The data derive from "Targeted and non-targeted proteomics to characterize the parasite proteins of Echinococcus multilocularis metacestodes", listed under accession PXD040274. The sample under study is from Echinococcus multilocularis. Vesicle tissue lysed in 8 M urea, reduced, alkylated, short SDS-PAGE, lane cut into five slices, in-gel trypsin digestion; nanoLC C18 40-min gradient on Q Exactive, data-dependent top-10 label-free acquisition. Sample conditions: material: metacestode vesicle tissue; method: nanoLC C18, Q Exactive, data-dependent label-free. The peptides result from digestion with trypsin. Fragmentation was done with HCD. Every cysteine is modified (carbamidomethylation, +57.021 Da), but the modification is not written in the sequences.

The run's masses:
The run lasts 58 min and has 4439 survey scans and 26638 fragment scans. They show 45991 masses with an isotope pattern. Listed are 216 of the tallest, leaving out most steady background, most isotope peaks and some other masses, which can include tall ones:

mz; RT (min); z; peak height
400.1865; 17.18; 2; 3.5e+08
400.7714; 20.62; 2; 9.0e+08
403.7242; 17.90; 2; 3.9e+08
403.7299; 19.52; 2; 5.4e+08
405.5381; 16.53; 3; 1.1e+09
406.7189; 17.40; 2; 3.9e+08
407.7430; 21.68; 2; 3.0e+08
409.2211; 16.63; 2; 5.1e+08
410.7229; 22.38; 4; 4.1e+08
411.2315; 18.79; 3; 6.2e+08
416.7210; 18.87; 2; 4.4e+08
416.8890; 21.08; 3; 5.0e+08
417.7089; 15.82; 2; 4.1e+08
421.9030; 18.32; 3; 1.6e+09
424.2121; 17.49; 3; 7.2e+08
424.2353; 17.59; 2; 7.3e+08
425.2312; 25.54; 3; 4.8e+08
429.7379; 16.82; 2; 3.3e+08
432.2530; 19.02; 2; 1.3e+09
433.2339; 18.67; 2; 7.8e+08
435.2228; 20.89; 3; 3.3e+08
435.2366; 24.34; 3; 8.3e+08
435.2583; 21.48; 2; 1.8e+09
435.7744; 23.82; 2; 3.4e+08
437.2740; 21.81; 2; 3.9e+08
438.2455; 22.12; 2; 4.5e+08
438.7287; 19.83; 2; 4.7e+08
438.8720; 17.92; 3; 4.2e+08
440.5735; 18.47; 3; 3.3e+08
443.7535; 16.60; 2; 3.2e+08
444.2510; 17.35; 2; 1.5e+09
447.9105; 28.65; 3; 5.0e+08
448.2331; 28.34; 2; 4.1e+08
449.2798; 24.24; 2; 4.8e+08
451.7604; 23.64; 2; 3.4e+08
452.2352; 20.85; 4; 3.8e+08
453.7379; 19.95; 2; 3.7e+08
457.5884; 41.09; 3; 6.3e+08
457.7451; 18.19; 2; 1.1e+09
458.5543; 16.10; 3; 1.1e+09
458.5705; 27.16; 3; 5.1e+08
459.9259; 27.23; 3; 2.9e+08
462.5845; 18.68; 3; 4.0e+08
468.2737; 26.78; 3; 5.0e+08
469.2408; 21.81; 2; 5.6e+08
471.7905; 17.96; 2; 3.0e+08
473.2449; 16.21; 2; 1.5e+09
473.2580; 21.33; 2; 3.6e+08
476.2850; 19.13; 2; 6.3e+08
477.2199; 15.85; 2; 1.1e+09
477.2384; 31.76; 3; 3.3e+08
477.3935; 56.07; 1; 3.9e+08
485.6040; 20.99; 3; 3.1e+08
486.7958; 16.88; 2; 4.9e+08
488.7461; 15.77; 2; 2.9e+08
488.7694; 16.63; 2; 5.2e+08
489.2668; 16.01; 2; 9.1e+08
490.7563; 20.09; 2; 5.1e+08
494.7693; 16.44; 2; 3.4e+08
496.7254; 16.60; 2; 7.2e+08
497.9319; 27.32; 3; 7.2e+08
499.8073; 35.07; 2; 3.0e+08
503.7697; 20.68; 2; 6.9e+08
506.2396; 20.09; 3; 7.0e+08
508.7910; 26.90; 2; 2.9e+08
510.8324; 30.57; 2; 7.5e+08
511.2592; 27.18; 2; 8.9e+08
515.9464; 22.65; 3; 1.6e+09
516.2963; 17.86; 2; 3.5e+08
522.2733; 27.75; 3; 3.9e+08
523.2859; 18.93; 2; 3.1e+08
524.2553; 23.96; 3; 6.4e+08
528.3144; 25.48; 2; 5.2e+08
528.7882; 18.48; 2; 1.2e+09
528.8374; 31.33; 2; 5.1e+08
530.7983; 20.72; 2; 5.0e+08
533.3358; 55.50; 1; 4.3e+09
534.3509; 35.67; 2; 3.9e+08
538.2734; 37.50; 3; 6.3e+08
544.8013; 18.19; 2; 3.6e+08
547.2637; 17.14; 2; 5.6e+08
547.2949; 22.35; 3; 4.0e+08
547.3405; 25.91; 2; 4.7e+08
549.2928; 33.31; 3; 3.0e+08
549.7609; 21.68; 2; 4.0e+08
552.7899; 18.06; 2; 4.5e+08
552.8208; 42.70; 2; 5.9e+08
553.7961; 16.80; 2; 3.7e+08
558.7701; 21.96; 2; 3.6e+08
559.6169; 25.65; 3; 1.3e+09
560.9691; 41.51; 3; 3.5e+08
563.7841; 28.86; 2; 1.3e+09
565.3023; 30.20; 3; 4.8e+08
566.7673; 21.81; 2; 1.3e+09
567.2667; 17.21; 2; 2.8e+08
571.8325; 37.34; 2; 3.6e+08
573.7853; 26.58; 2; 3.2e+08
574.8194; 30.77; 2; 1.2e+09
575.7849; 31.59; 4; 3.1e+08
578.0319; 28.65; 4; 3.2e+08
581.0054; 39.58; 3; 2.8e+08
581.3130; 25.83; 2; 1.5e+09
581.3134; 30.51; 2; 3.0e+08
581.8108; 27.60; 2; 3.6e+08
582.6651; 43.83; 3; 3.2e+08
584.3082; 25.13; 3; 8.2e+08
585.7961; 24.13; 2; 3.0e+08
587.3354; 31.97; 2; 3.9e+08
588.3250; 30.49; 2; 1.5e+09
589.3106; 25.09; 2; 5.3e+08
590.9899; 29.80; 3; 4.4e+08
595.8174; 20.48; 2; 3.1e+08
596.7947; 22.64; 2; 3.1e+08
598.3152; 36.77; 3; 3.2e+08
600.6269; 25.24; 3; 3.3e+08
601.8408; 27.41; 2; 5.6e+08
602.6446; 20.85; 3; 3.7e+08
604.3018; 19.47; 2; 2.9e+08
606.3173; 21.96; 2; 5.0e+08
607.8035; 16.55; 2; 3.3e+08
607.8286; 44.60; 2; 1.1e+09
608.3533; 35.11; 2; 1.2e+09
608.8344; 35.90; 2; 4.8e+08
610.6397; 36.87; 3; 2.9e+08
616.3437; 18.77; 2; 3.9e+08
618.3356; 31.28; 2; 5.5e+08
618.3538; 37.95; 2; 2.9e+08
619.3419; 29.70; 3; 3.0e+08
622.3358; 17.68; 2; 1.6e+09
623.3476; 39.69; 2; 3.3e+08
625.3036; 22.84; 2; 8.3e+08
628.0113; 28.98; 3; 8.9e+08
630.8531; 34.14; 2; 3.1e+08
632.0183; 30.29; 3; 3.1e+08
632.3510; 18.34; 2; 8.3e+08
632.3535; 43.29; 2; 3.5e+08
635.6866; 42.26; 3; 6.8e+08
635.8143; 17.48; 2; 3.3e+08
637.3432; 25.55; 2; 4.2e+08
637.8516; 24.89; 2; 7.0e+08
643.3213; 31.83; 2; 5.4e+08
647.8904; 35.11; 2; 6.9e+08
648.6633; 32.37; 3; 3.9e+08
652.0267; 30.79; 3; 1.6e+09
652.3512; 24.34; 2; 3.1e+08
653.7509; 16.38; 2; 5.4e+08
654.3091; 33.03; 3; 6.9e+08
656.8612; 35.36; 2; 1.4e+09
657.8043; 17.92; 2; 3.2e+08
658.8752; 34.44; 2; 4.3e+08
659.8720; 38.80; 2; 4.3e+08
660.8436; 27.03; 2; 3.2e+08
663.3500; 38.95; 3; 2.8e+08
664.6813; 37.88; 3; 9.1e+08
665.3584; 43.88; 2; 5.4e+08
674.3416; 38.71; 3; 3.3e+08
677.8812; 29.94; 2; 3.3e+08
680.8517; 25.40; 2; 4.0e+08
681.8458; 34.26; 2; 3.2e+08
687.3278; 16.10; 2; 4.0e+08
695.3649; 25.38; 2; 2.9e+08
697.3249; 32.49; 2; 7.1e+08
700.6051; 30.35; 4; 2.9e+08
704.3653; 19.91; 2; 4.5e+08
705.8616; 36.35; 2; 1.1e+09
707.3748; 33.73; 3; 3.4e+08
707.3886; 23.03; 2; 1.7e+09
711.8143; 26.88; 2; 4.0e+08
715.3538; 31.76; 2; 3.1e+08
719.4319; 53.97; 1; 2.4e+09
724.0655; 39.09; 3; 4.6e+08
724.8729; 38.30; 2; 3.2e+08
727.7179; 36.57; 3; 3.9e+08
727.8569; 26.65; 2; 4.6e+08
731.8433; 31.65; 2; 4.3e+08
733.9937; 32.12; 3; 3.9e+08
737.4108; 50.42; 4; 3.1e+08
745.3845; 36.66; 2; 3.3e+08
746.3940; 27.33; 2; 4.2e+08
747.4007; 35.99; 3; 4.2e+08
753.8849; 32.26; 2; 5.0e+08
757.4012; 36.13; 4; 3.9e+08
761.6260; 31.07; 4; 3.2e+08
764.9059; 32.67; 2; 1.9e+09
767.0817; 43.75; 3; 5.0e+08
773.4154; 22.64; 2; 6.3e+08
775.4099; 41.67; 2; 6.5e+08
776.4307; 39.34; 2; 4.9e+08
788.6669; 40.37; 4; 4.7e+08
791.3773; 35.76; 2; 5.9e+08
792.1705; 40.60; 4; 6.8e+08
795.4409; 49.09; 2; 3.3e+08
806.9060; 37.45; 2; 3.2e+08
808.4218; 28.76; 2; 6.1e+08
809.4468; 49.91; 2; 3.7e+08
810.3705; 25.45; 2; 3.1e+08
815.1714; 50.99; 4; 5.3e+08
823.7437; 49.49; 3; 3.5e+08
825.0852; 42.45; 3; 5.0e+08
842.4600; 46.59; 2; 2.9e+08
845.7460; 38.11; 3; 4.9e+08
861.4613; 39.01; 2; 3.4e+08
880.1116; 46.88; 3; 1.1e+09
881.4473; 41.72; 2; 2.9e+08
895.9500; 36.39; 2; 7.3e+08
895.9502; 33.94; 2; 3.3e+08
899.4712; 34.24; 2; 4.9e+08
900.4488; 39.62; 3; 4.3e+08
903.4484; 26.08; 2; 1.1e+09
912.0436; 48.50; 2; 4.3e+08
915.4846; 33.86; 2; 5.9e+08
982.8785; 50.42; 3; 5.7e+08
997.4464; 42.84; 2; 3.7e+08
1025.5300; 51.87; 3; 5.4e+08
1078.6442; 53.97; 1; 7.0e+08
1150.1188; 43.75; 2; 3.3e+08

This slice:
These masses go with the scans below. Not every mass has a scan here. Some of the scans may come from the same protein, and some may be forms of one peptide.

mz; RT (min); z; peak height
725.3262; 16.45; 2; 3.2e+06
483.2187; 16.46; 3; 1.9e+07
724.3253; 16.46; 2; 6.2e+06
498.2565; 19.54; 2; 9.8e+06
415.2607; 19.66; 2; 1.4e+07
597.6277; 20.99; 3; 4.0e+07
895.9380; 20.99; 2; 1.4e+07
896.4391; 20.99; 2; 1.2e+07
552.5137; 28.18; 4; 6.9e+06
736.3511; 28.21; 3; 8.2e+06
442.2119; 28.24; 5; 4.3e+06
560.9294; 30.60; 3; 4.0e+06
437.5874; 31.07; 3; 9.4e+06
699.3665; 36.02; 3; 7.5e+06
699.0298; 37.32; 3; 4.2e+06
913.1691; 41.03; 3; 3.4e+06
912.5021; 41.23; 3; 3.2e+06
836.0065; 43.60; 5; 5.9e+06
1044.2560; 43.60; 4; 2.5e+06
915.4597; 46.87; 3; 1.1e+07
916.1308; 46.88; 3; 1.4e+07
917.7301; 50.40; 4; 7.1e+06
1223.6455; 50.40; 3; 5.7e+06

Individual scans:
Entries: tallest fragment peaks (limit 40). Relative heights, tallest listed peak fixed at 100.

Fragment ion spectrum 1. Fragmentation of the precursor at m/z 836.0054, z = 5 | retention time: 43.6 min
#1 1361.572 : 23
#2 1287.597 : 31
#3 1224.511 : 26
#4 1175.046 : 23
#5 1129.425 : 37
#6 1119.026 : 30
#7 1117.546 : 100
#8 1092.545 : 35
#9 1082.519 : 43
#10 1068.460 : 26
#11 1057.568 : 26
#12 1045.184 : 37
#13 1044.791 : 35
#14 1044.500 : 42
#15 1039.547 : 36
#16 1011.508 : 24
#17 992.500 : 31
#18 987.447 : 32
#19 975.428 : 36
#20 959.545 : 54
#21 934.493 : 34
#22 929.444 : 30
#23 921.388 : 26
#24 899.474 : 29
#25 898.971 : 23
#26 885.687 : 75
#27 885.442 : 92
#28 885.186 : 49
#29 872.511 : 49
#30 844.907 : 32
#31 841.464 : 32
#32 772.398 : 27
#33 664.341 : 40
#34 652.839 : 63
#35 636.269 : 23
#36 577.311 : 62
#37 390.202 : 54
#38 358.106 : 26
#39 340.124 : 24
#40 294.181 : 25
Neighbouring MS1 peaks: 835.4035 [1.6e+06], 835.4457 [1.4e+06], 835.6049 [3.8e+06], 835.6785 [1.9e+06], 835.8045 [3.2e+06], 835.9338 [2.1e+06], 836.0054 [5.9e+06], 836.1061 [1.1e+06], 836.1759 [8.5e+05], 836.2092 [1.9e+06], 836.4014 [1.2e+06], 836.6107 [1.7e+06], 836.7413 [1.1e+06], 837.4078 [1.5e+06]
ID: IFEMDPPVLGMGTLVSHDPYGIDLKLEHFHCYNEAK selected as M+3
Assignment confidence: 90%
Other candidates: nothing close
Source protein: Ester hydrolase C11orf54 (EmuJ_000699900, A0A068Y3Y1)
Peak identities: y7 = 921.39, y8 = 1068.46, y13(2+) = 844.91, y18(2+) = 1117.55, y19(2+) = 1175.05, y27(3+) = 1044.50, b3 = 390.20, b5 = 636.27, b8 = 929.44, b12 = 1287.60, PPV internal = 294.18, SHD internal = 340.12

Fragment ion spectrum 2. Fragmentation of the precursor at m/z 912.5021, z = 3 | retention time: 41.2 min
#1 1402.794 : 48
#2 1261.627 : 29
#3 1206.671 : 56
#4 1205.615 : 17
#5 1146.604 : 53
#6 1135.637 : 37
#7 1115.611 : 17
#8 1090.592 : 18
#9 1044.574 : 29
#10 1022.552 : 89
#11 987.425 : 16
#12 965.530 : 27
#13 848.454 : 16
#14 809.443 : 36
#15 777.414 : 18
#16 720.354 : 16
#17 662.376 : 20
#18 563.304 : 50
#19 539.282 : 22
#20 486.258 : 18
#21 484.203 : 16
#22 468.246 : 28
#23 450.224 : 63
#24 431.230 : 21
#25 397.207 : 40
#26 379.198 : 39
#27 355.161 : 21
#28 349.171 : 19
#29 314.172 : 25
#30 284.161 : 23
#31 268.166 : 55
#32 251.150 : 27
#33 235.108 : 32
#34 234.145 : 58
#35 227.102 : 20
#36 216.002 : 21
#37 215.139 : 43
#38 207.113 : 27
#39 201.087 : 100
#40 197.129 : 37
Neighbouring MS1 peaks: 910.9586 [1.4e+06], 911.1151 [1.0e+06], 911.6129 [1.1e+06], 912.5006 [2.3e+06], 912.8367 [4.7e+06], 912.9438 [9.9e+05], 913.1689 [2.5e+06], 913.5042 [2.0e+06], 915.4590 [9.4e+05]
ID: EALTAAYEKLDKPVALGGVFVLTDSK
Assignment confidence: 99%
Other candidates: nothing close
Source protein: Ester hydrolase C11orf54 (EmuJ_000699900, A0A068Y3Y1)
Peak identities: y2 = 234.15, y3 = 349.17, y4 = 450.22, y5 = 563.30, y6 = 662.38, y7 = 809.44, y9 = 965.53, y10 = 1022.55, y11 = 1135.64, y12 = 1206.67, y14 = 1402.79, b2 = 201.09, b3 = 314.17, b5 = 486.26, b7 = 720.35, b10 = 1090.59, b11 = 1205.62, b4-H2O = 397.21, b5-H2O = 468.25, b6-H2O = 539.28, PV internal = 197.13, AY-CO internal = 207.11, LT internal = 215.14, AY internal = 235.11, PVA internal = 268.17

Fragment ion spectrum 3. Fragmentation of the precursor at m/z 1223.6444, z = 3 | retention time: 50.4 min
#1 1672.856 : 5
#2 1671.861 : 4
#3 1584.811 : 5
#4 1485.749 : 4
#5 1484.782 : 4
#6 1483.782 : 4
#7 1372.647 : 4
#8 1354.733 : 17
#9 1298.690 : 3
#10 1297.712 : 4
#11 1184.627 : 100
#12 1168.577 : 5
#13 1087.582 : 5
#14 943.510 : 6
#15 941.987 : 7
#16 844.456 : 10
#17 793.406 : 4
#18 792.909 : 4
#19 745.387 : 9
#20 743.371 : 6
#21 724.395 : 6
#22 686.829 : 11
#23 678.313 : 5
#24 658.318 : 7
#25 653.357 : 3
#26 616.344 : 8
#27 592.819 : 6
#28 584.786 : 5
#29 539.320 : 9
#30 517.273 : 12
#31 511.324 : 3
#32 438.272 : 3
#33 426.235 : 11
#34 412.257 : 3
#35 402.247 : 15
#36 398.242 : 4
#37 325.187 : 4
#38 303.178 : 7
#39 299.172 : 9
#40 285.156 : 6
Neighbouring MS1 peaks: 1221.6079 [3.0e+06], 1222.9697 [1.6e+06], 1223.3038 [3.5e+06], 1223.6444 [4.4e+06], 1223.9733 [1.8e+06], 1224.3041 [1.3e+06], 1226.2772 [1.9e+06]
ID: TPQVINATDNNFGLVGQLLSTEGLPGSVVEVDVAGR selected as M+2
Assignment confidence: 99%
Other candidates: nothing close
Source protein: Ester hydrolase C11orf54 (EmuJ_000699900, A0A068Y3Y1)
Peak identities: y3 = 303.18, y4 = 402.25, y5 = 517.27, y6 = 616.34, y7 = 745.39, y8 = 844.46, y9 = 943.51, y11 = 1087.58, y12 = 1184.63, y12(2+) = 592.82, y13 = 1297.71, y14 = 1354.73, y15 = 1483.78, y16(2+) = 792.91, y17 = 1671.86, b4 = 426.24, b5 = 539.32, b6 = 653.36, b7 = 724.40, b11 = 1168.58, b13 = 1372.65, b14 = 1485.75, b15 = 1584.81, y26-NH3(2+) = 1298.69, a3 = 299.17, a4 = 398.24, a5 = 511.32, VGQ internal = 285.16, PQV internal = 325.19, GQLL internal = 412.26, PQVI internal = 438.27, y16(2+) 13C = 793.41, y15 13C = 1484.78, y17 13C = 1672.86

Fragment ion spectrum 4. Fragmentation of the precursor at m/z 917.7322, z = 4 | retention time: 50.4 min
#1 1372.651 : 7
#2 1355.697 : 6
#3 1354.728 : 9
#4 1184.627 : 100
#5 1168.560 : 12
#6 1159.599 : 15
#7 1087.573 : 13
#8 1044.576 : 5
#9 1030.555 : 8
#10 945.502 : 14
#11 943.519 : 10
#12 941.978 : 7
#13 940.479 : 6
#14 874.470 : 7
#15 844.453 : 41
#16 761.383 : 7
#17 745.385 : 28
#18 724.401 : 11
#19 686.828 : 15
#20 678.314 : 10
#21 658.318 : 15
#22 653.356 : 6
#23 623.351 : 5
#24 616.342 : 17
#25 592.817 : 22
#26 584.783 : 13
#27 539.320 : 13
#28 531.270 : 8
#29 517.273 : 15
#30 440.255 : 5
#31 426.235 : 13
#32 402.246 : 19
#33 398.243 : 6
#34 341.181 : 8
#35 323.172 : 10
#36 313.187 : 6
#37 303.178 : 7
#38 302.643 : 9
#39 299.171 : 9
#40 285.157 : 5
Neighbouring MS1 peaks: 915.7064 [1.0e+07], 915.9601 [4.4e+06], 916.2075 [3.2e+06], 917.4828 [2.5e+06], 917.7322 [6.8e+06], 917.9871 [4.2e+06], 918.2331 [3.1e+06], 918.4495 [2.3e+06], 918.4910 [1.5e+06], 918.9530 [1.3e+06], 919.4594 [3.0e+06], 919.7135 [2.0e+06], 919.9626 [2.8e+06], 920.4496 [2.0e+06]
ID: TPQVINATDNNFGLVGQLLSTEGLPGSVVEVDVAGR selected as M+1
Assignment confidence: 98%
Other candidates: nothing close
Source protein: Ester hydrolase C11orf54 (EmuJ_000699900, A0A068Y3Y1)
Peak identities: y3 = 303.18, y4 = 402.25, y5 = 517.27, y6 = 616.34, y7 = 745.39, y8 = 844.45, y9 = 943.52, y10 = 1030.56, y11 = 1087.57, y12 = 1184.63, y12(2+) = 592.82, y14 = 1354.73, b4 = 426.24, b5 = 539.32, b6 = 653.36, b7 = 724.40, b9 = 940.48, b11 = 1168.56, b13 = 1372.65, y27-NH3(2+) = 1355.70, a3 = 299.17, a4 = 398.24, VGQ internal = 285.16, PGSV internal = 341.18, PQVINA internal = 623.35

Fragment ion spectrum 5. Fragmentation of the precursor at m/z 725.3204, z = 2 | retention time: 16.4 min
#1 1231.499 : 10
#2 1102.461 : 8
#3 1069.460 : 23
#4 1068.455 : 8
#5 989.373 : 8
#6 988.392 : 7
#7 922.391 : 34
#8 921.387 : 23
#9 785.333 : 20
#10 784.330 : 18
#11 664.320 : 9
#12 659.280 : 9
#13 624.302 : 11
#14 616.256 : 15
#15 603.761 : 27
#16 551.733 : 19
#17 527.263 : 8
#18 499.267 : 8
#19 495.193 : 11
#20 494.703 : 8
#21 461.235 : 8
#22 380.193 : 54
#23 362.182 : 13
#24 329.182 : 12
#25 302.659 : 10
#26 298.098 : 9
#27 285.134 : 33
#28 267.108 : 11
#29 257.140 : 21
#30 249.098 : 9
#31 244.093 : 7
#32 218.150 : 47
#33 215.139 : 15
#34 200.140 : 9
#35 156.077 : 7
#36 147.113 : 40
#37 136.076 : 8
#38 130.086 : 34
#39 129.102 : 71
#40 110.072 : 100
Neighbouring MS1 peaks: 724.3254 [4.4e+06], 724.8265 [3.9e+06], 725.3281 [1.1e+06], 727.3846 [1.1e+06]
ID: LEHFHCYNEAK selected as M+2
Assignment confidence: 90%
Other candidates: nothing close
Source protein: Ester hydrolase C11orf54 (EmuJ_000699900, A0A068Y3Y1)
Peak identities: y1 = 147.11, y2 = 218.15, y4 = 461.24, y5 = 624.30, y6 = 784.33, y7 = 921.39, y8 = 1068.46, b3 = 380.19, b4 = 527.26, b5 = 664.32, y1-H2O = 129.10, y1-NH3 = 130.09, y2-H2O = 200.14, y3-H2O = 329.18, b3-H2O = 362.18, a2 = 215.14, a4 = 499.27, NE internal = 244.09, EH-H2O internal = 249.10, HF-CO internal = 257.14, EH internal = 267.11, HF internal = 285.13, HC internal = 298.10, Imm-H = 110.07, Imm-Y = 136.08, y6 13C = 785.33, y7 13C = 922.39, y8 13C = 1069.46

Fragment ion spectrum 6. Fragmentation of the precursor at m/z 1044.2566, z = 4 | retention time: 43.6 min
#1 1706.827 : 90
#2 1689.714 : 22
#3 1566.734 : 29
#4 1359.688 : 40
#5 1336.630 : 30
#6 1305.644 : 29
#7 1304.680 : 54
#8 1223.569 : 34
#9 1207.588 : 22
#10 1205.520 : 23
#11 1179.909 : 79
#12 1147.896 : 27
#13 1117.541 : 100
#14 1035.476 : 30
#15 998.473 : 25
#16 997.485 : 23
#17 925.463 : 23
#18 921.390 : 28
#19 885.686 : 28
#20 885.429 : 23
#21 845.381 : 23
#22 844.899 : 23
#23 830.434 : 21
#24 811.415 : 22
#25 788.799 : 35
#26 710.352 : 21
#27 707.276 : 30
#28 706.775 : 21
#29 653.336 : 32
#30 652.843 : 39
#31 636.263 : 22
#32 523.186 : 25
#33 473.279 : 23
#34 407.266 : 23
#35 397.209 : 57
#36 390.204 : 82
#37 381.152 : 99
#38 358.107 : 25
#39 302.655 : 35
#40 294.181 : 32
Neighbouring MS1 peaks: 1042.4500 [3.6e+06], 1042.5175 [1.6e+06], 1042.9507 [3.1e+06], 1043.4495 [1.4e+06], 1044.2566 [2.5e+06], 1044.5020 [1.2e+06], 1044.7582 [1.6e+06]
ID: IFEMDPPVLGMGTLVSHDPYGIDLKLEHFHCYNEAK selected as M+1
Assignment confidence: 60%
Other candidates: other (40%)
Source protein: Ester hydrolase C11orf54 (EmuJ_000699900, A0A068Y3Y1), if the peptide is right
Peak identities: y7 = 921.39, y9 = 1205.52, y13(2+) = 844.90, y18(2+) = 1117.54, y22(2+) = 1336.63, y31(3+) = 1179.91, b3 = 390.20, b5 = 636.26, PPV internal = 294.18, PPVL internal = 407.27, FEMD internal = 523.19

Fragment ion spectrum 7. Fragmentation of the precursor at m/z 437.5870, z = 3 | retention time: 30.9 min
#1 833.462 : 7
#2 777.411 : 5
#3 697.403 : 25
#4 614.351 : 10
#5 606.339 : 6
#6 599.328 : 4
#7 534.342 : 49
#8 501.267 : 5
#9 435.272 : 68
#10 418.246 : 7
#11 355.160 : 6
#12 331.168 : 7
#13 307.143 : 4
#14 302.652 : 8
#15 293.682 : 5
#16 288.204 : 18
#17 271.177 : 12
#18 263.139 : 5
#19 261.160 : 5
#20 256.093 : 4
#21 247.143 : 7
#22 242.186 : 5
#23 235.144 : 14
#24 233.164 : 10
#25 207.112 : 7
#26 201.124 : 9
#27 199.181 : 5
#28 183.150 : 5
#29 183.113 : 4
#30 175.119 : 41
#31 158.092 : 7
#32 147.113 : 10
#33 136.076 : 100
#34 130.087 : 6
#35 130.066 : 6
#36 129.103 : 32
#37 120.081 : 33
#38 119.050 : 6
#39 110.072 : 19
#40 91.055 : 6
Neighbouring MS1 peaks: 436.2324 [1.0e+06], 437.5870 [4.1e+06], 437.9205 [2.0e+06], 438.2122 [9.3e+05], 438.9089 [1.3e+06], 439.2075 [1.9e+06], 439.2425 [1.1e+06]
ID: LKEGSVYVFLR
Assignment confidence: 98%
Other candidates: nothing close
Source protein: Ester hydrolase C11orf54 (EmuJ_000699900, A0A068Y3Y1)
Peak identities: y1 = 175.12, y2 = 288.20, y3 = 435.27, y4 = 534.34, y5 = 697.40, b2 = 242.19, b6 = 614.35, b7 = 777.41, y1-NH3 = 158.09, y2-NH3 = 271.18, y3-NH3 = 418.25, FL-CO internal = 233.16, VY-CO internal = 235.14, VF internal = 247.14, FL internal = 261.16, VY internal = 263.14, Imm-F = 120.08, Imm-Y = 136.08

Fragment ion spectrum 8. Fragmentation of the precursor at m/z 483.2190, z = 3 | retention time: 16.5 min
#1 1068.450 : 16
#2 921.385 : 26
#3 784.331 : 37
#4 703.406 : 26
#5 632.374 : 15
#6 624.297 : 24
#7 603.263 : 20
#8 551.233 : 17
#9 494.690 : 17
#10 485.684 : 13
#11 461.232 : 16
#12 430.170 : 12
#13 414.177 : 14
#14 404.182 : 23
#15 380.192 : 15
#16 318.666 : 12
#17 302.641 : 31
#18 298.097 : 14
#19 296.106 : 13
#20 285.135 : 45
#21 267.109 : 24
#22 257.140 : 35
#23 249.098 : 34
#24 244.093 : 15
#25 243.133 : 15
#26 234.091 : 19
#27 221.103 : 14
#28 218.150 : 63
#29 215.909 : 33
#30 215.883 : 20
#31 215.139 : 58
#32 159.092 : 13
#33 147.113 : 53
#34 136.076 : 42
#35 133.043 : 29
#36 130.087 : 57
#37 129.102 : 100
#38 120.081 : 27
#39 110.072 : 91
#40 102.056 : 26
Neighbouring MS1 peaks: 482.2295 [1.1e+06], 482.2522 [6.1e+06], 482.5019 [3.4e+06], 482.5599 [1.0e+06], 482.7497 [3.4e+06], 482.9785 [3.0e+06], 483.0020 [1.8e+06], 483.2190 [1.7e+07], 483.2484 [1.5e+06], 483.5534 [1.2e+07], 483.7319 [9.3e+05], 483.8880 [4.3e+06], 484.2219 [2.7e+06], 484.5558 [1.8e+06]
ID: LEHFHCYNEAK
Assignment confidence: 99%
Other candidates: nothing close
Source protein: Ester hydrolase C11orf54 (EmuJ_000699900, A0A068Y3Y1)
Peak identities: y1 = 147.11, y2 = 218.15, y4 = 461.23, y5 = 624.30, y6 = 784.33, y7 = 921.39, y8 = 1068.45, y9(2+) = 603.26, b2 = 243.13, b3 = 380.19, b8(2+) = 551.23, y1-H2O = 129.10, y1-NH3 = 130.09, a2 = 215.14, NE internal = 244.09, EH-H2O internal = 249.10, HF-CO internal = 257.14, EH internal = 267.11, HF internal = 285.14, HC internal = 298.10, EHF internal = 414.18, Imm-E = 102.06, Imm-H = 110.07, Imm-F = 120.08, Imm-C(cam) = 133.04, Imm-Y = 136.08

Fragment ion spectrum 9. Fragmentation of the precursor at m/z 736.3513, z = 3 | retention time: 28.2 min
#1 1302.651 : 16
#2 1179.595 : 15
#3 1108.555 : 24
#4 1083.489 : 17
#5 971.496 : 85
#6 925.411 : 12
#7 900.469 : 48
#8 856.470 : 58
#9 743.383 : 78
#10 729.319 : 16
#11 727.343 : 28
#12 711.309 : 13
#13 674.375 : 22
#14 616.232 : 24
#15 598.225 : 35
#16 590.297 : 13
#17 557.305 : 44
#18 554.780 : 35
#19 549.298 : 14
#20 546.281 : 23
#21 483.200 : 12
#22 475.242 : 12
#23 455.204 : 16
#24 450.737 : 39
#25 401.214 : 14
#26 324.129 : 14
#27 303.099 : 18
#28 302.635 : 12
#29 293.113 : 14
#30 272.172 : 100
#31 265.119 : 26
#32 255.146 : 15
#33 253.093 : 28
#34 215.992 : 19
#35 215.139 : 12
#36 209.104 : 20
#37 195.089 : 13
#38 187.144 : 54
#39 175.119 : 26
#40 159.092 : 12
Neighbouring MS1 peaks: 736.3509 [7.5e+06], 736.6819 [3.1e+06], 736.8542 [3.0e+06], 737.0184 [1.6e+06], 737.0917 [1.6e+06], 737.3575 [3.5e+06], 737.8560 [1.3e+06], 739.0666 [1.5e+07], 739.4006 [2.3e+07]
ID: TLAGHFYWDTDPEKAHYR
Assignment confidence: 90%
Other candidates: nothing close
Source protein: Ester hydrolase C11orf54 (EmuJ_000699900, A0A068Y3Y1)
Peak identities: y1 = 175.12, y3 = 475.24, y4 = 546.28, y5 = 674.38, y7 = 900.47, y7(2+) = 450.74, b2 = 215.14, a2 = 187.14, Imm-W = 159.09

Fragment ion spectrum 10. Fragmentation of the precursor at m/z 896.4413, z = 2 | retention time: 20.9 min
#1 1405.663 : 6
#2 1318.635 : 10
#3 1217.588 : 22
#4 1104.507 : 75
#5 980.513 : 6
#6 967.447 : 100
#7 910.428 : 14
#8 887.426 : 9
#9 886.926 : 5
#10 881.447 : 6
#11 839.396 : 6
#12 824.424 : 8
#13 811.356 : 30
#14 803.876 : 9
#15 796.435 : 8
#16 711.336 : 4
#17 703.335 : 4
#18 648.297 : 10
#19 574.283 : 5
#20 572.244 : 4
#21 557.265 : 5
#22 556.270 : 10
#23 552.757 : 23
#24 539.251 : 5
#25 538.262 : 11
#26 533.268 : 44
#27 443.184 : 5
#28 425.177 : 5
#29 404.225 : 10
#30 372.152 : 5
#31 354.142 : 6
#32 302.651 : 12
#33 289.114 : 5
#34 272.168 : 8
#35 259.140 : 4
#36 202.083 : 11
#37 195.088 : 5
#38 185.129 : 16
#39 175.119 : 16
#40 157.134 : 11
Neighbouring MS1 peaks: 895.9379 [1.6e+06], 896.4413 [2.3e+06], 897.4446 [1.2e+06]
ID: IASNSTLHGVYDEQTR selected as M+1
Assignment confidence: 99%
Other candidates: nothing close
Source protein: Ester hydrolase C11orf54 (EmuJ_000699900, A0A068Y3Y1)
Peak identities: y1 = 175.12, y3 = 404.23, y4 = 533.27, y5 = 648.30, y6 = 811.36, y7 = 910.43, y8 = 967.45, y9 = 1104.51, y9(2+) = 552.76, y10 = 1217.59, y11 = 1318.64, y12 = 1405.66, y12(2+) = 703.34, y14(2+) = 803.88, y15(2+) = 839.40, b2 = 185.13, b6 = 574.28, b8 = 824.42, b9 = 881.45, b10 = 980.51, y2-NH3 = 259.14, b6-H2O = 556.27, a2 = 157.13, a8 = 796.44, p-H2O(2+) = 886.93, p-NH3(2+) = 887.43, HG internal = 195.09, SN internal = 202.08, SNS internal = 289.11

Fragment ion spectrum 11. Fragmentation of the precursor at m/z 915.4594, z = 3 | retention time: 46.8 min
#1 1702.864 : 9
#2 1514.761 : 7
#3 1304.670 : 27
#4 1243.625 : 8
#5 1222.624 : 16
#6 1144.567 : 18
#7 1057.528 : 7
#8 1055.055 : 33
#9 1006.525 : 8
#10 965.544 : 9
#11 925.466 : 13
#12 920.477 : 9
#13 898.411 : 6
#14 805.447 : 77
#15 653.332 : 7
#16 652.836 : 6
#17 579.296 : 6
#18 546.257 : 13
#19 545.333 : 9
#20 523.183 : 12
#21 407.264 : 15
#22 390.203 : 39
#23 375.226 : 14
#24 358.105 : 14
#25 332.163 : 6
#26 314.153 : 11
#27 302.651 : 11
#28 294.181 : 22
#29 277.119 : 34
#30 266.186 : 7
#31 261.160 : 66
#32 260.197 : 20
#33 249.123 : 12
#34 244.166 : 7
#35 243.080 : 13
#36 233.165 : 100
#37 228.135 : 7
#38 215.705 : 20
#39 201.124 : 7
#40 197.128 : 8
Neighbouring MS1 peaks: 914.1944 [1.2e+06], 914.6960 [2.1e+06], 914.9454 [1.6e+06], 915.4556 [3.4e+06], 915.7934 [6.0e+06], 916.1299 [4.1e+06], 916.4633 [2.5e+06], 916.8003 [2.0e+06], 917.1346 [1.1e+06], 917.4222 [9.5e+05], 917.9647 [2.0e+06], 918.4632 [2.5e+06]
ID: IFEMDPPVLGMGTLVSHDPYGIDLK
Assignment confidence: 99%
Other candidates: nothing close
Source protein: Ester hydrolase C11orf54 (EmuJ_000699900, A0A068Y3Y1)
Peak identities: y2 = 260.20, y3 = 375.23, y5 = 545.33, y7 = 805.45, y8 = 920.48, y9 = 1057.53, y10 = 1144.57, y11 = 1243.63, y14 = 1514.76, y16 = 1702.86, y19(2+) = 1006.53, y20(2+) = 1055.06, b2 = 261.16, b3 = 390.20, a2 = 233.17, PV internal = 197.13, FE-CO internal = 249.12, FE internal = 277.12, PPV internal = 294.18, PPVL internal = 407.26, FEMD internal = 523.18, PYGID internal = 546.26

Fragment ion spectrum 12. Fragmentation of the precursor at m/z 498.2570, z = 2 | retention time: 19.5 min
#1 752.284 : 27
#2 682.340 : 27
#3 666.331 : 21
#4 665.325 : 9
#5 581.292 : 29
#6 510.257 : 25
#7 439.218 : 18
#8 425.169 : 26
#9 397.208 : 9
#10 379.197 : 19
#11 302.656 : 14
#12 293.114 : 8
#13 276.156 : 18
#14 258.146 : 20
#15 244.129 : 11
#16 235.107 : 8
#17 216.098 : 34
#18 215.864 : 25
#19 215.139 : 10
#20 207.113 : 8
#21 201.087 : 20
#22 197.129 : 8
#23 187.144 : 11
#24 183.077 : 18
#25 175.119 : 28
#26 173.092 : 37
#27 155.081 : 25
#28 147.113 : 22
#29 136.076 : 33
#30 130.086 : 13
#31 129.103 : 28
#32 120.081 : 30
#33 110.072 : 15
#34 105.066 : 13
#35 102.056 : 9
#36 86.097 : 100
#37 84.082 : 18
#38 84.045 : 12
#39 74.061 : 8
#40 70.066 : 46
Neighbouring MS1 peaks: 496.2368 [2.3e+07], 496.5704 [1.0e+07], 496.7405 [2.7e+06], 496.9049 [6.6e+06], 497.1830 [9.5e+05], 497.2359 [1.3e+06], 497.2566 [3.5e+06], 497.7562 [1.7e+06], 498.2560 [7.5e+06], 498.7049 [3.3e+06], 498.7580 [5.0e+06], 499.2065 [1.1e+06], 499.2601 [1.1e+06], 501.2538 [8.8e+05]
ID: EALTAAYEK
Assignment confidence: 99%
Other candidates: nothing close
Source protein: Ester hydrolase C11orf54 (EmuJ_000699900, A0A068Y3Y1)
Peak identities: y1 = 147.11, y2 = 276.16, y3 = 439.22, y4 = 510.26, y5 = 581.29, y6 = 682.34, b2 = 201.09, y1-H2O = 129.10, y1-NH3 = 130.09, y2-H2O = 258.15, b2-H2O = 183.08, b4-H2O = 397.21, a1 = 102.06, a2 = 173.09, LT-CO internal = 187.14, LT-H2O internal = 197.13, AY-CO internal = 207.11, LT internal = 215.14, AY internal = 235.11, TAA internal = 244.13, YE internal = 293.11, Imm-T = 74.06, Imm-E-H2O = 84.05, Imm-K-NH3 = 84.08, Imm-L/I = 86.10, Imm-Y = 136.08

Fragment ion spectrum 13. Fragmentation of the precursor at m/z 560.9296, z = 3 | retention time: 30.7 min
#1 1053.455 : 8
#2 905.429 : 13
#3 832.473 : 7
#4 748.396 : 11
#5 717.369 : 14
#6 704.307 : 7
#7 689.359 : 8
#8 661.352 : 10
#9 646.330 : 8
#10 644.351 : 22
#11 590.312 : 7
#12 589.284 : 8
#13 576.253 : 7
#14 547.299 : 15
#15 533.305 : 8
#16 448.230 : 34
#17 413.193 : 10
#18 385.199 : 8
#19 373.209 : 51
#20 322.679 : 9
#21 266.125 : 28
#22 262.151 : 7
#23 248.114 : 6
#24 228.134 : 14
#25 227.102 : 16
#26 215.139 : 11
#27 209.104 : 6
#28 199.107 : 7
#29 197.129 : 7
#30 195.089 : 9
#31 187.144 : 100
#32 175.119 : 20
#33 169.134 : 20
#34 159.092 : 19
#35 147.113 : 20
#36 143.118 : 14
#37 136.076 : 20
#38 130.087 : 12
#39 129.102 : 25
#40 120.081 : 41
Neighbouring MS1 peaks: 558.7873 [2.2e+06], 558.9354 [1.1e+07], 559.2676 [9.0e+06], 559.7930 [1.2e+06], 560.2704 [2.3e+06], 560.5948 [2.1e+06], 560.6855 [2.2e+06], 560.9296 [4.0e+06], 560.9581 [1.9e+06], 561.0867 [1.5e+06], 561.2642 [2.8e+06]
ID: TLAGHFYWDTDPEK selected as M+1
Assignment confidence: 90%
Other candidates: nothing close
Source protein: Ester hydrolase C11orf54 (EmuJ_000699900, A0A068Y3Y1)
Peak identities: y1 = 147.11, y3 = 373.21, y5 = 589.28, y6 = 704.31, y8 = 1053.46, b2 = 215.14, y1-H2O = 129.10, y1-NH3 = 130.09, b2-H2O = 197.13, a2 = 187.14, GH internal = 195.09, PE-CO internal = 199.11, PE internal = 227.10, AGH internal = 266.13, AGHF internal = 413.19, Imm-F = 120.08, Imm-Y = 136.08, Imm-W = 159.09

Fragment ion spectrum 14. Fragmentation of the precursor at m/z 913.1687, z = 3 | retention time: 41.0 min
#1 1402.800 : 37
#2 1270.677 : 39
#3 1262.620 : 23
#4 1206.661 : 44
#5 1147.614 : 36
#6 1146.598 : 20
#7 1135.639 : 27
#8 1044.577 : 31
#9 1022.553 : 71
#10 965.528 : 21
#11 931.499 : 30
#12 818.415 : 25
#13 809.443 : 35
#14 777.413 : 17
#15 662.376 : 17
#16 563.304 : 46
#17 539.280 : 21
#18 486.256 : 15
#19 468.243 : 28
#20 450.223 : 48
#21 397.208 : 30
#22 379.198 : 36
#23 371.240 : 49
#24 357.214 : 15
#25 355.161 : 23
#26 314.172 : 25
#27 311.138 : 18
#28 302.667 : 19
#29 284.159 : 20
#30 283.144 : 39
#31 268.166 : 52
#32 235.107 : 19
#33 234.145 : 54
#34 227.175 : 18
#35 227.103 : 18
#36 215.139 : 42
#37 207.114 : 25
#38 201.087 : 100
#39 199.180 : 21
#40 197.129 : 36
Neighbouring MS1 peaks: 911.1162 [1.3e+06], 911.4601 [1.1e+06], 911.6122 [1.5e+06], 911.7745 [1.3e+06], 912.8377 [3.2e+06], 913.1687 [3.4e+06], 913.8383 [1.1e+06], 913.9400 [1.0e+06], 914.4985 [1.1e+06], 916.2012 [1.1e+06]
ID: EALTAAYEKLDKPVALGGVFVLTDSK selected as M+2
Assignment confidence: 99%
Other candidates: nothing close
Source protein: Ester hydrolase C11orf54 (EmuJ_000699900, A0A068Y3Y1)
Peak identities: y2 = 234.15, y4 = 450.22, y5 = 563.30, y6 = 662.38, y7 = 809.44, y9 = 965.53, y10 = 1022.55, y11 = 1135.64, y14 = 1402.80, b2 = 201.09, b3 = 314.17, b5 = 486.26, b4-H2O = 397.21, b5-H2O = 468.24, b6-H2O = 539.28, PV internal = 197.13, AY-CO internal = 207.11, LT internal = 215.14, AY internal = 235.11, PVA internal = 268.17, KLD internal = 357.21

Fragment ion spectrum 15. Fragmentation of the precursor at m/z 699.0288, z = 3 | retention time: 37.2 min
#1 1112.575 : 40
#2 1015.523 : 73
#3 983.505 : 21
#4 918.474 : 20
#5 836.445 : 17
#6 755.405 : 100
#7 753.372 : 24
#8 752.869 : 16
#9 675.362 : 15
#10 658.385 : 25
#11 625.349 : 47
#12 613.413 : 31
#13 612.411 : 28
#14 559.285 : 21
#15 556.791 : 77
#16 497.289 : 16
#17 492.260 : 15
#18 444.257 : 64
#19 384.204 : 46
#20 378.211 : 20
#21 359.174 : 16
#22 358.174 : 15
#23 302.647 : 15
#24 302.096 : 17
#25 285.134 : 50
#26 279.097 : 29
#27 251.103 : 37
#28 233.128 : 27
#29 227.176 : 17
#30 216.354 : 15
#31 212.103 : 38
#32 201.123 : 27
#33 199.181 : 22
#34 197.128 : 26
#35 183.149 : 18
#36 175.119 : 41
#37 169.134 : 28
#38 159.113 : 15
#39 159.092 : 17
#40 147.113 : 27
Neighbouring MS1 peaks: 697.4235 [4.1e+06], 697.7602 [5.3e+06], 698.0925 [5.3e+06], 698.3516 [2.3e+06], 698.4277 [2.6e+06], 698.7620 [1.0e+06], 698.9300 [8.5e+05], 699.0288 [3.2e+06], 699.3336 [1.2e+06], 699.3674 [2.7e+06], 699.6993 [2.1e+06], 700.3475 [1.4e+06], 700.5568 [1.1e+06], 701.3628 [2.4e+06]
ID: FHVLQPNFPPYPVDTPAR
Assignment confidence: 99%
Other candidates: nothing close
Source protein: Ester hydrolase C11orf54 (EmuJ_000699900, A0A068Y3Y1)
Peak identities: y1 = 175.12, y4 = 444.26, y5 = 559.29, y7 = 755.41, y7(2+) = 378.21, y8 = 918.47, y9 = 1015.52, y10 = 1112.58, y10(2+) = 556.79, b2 = 285.13, b3 = 384.20, b4 = 497.29, b5 = 625.35, b7 = 836.45, b8 = 983.51, b8(2+) = 492.26, PV-CO internal = 169.13, PV internal = 197.13, PN internal = 212.10, PNF internal = 359.17

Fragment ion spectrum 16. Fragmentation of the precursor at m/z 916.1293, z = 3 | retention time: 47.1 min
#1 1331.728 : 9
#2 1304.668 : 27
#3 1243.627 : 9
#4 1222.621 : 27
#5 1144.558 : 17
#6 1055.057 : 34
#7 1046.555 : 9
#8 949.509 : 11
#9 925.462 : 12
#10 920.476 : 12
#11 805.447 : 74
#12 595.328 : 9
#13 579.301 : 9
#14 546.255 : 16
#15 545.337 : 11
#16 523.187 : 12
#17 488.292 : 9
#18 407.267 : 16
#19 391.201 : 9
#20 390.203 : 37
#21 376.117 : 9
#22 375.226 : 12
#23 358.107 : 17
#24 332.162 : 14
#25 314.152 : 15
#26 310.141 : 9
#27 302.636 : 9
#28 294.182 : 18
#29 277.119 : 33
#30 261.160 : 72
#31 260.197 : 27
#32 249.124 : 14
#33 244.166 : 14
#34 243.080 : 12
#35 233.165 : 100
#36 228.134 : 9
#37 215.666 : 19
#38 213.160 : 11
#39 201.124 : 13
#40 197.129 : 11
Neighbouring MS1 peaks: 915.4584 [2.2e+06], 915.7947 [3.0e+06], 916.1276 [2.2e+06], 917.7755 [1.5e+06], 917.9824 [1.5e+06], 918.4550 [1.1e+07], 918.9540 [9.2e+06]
ID: IFEMDPPVLGMGTLVSHDPYGIDLK selected as M+2
Assignment confidence: 90%
Other candidates: nothing close
Source protein: Ester hydrolase C11orf54 (EmuJ_000699900, A0A068Y3Y1)
Peak identities: y2 = 260.20, y3 = 375.23, y5 = 545.34, y7 = 805.45, y8 = 920.48, y10 = 1144.56, y11 = 1243.63, y20(2+) = 1055.06, b2 = 261.16, b3 = 390.20, y20-NH3(2+) = 1046.56, a2 = 233.17, PV internal = 197.13, VL internal = 213.16, FE-CO internal = 249.12, FE internal = 277.12, PPV internal = 294.18, DPP internal = 310.14, EMD-H2O internal = 358.11, EMD internal = 376.12, PPVL internal = 407.27, FEMD internal = 523.19, PYGID internal = 546.26, PPVLGM internal = 595.33

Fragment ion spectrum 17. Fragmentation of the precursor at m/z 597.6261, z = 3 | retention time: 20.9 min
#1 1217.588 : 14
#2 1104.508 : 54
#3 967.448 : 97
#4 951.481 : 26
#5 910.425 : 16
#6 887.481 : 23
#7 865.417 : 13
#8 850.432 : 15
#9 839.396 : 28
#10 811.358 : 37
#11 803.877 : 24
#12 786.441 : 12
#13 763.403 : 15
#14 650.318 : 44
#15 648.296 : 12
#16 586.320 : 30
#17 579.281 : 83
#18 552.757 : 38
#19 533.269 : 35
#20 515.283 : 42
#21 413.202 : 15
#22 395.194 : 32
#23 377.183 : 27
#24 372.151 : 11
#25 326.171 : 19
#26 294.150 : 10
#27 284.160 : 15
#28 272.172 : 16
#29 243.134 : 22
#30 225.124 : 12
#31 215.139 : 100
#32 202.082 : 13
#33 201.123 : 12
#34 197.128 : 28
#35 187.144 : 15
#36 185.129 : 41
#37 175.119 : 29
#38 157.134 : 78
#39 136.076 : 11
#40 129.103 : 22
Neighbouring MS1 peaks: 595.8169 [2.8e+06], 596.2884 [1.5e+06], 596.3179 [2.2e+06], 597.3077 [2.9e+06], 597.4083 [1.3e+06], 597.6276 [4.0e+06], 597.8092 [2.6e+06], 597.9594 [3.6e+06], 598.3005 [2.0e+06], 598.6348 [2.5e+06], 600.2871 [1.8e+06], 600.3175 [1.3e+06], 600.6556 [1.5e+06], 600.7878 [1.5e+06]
ID: IASNSTLHGVYDEQTR
Assignment confidence: 99%
Other candidates: nothing close
Source protein: Ester hydrolase C11orf54 (EmuJ_000699900, A0A068Y3Y1)
Peak identities: y1 = 175.12, y4 = 533.27, y5 = 648.30, y6 = 811.36, y7 = 910.43, y8 = 967.45, y9 = 1104.51, y9(2+) = 552.76, y10 = 1217.59, y14(2+) = 803.88, y15(2+) = 839.40, b2 = 185.13, a2 = 157.13, TL-CO internal = 187.14, TL-H2O internal = 197.13, SN internal = 202.08, TL internal = 215.14, Imm-Y = 136.08

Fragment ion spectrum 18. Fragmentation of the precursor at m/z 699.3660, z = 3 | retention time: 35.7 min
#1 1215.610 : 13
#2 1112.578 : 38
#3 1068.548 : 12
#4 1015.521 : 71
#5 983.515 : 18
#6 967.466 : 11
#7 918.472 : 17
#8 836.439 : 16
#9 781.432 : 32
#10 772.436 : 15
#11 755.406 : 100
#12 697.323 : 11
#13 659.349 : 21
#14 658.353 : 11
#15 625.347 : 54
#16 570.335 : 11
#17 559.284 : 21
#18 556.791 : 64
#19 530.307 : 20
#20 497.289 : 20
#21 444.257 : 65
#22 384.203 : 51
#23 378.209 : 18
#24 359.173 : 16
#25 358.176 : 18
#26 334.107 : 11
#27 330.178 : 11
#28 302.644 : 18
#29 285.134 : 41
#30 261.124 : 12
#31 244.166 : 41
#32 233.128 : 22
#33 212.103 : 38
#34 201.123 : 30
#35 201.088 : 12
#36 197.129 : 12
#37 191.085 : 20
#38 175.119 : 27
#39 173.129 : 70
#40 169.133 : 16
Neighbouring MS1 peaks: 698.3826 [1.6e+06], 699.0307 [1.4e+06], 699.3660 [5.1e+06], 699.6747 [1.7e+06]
ID: FHVLQPNFPPYPVDTPAR selected as M+1
Assignment confidence: 99%
Other candidates: nothing close
Source protein: Ester hydrolase C11orf54 (EmuJ_000699900, A0A068Y3Y1)
Peak identities: y1 = 175.12, y4 = 444.26, y5 = 559.28, y6 = 658.35, y7 = 755.41, y7(2+) = 378.21, y8 = 918.47, y9 = 1015.52, y10 = 1112.58, y10(2+) = 556.79, b2 = 285.13, b3 = 384.20, b4 = 497.29, b5 = 625.35, b7 = 836.44, b8 = 983.52, PV-CO internal = 169.13, PV internal = 197.13, PN internal = 212.10, PY-CO internal = 233.13, PY internal = 261.12, PPY internal = 358.18, PNF internal = 359.17

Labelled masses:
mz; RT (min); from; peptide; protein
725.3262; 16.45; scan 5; LEHFHCYNEAK selected as M+2; Ester hydrolase C11orf54 (A0A068Y3Y1)
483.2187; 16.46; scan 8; LEHFHCYNEAK; Ester hydrolase C11orf54 (A0A068Y3Y1)
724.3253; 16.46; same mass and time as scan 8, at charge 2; LEHFHCYNEAK; Ester hydrolase C11orf54 (A0A068Y3Y1)
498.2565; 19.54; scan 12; EALTAAYEK; Ester hydrolase C11orf54 (A0A068Y3Y1)
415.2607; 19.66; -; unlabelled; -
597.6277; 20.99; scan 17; IASNSTLHGVYDEQTR; Ester hydrolase C11orf54 (A0A068Y3Y1)
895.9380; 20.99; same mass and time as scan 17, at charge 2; IASNSTLHGVYDEQTR; Ester hydrolase C11orf54 (A0A068Y3Y1)
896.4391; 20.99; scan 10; IASNSTLHGVYDEQTR selected as M+1; Ester hydrolase C11orf54 (A0A068Y3Y1)
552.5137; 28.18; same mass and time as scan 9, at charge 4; TLAGHFYWDTDPEKAHYR; Ester hydrolase C11orf54 (A0A068Y3Y1)
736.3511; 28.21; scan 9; TLAGHFYWDTDPEKAHYR; Ester hydrolase C11orf54 (A0A068Y3Y1)
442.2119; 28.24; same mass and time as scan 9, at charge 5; TLAGHFYWDTDPEKAHYR; Ester hydrolase C11orf54 (A0A068Y3Y1)
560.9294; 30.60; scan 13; TLAGHFYWDTDPEK selected as M+1; Ester hydrolase C11orf54 (A0A068Y3Y1)
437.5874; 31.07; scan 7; LKEGSVYVFLR; Ester hydrolase C11orf54 (A0A068Y3Y1)
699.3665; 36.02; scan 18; FHVLQPNFPPYPVDTPAR selected as M+1; Ester hydrolase C11orf54 (A0A068Y3Y1)
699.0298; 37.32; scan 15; FHVLQPNFPPYPVDTPAR; Ester hydrolase C11orf54 (A0A068Y3Y1)
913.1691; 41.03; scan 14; EALTAAYEKLDKPVALGGVFVLTDSK selected as M+2; Ester hydrolase C11orf54 (A0A068Y3Y1)
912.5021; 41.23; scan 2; EALTAAYEKLDKPVALGGVFVLTDSK; Ester hydrolase C11orf54 (A0A068Y3Y1)
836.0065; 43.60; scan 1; IFEMDPPVLGMGTLVSHDPYGIDLKLEHFHCYNEAK selected as M+3; Ester hydrolase C11orf54 (A0A068Y3Y1)
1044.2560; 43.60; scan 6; IFEMDPPVLGMGTLVSHDPYGIDLKLEHFHCYNEAK selected as M+1 (uncertain); Ester hydrolase C11orf54 (A0A068Y3Y1), if the peptide is right
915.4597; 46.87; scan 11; IFEMDPPVLGMGTLVSHDPYGIDLK; Ester hydrolase C11orf54 (A0A068Y3Y1)
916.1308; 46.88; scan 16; IFEMDPPVLGMGTLVSHDPYGIDLK selected as M+2; Ester hydrolase C11orf54 (A0A068Y3Y1)
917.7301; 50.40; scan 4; TPQVINATDNNFGLVGQLLSTEGLPGSVVEVDVAGR selected as M+1; Ester hydrolase C11orf54 (A0A068Y3Y1)
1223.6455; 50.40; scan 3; TPQVINATDNNFGLVGQLLSTEGLPGSVVEVDVAGR selected as M+2; Ester hydrolase C11orf54 (A0A068Y3Y1)

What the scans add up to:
- Scans 1, 2, 3, 4, 5, 7, 8, 9, 10, 11, 12, 13, 14, 15, 16, 17 and 18: 11 peptides of Ester hydrolase C11orf54 (EmuJ_000699900, A0A068Y3Y1). These scans cover residues 125-213, 216-233 and 240-293 of its 311 residues. Scan 6 may belong here too.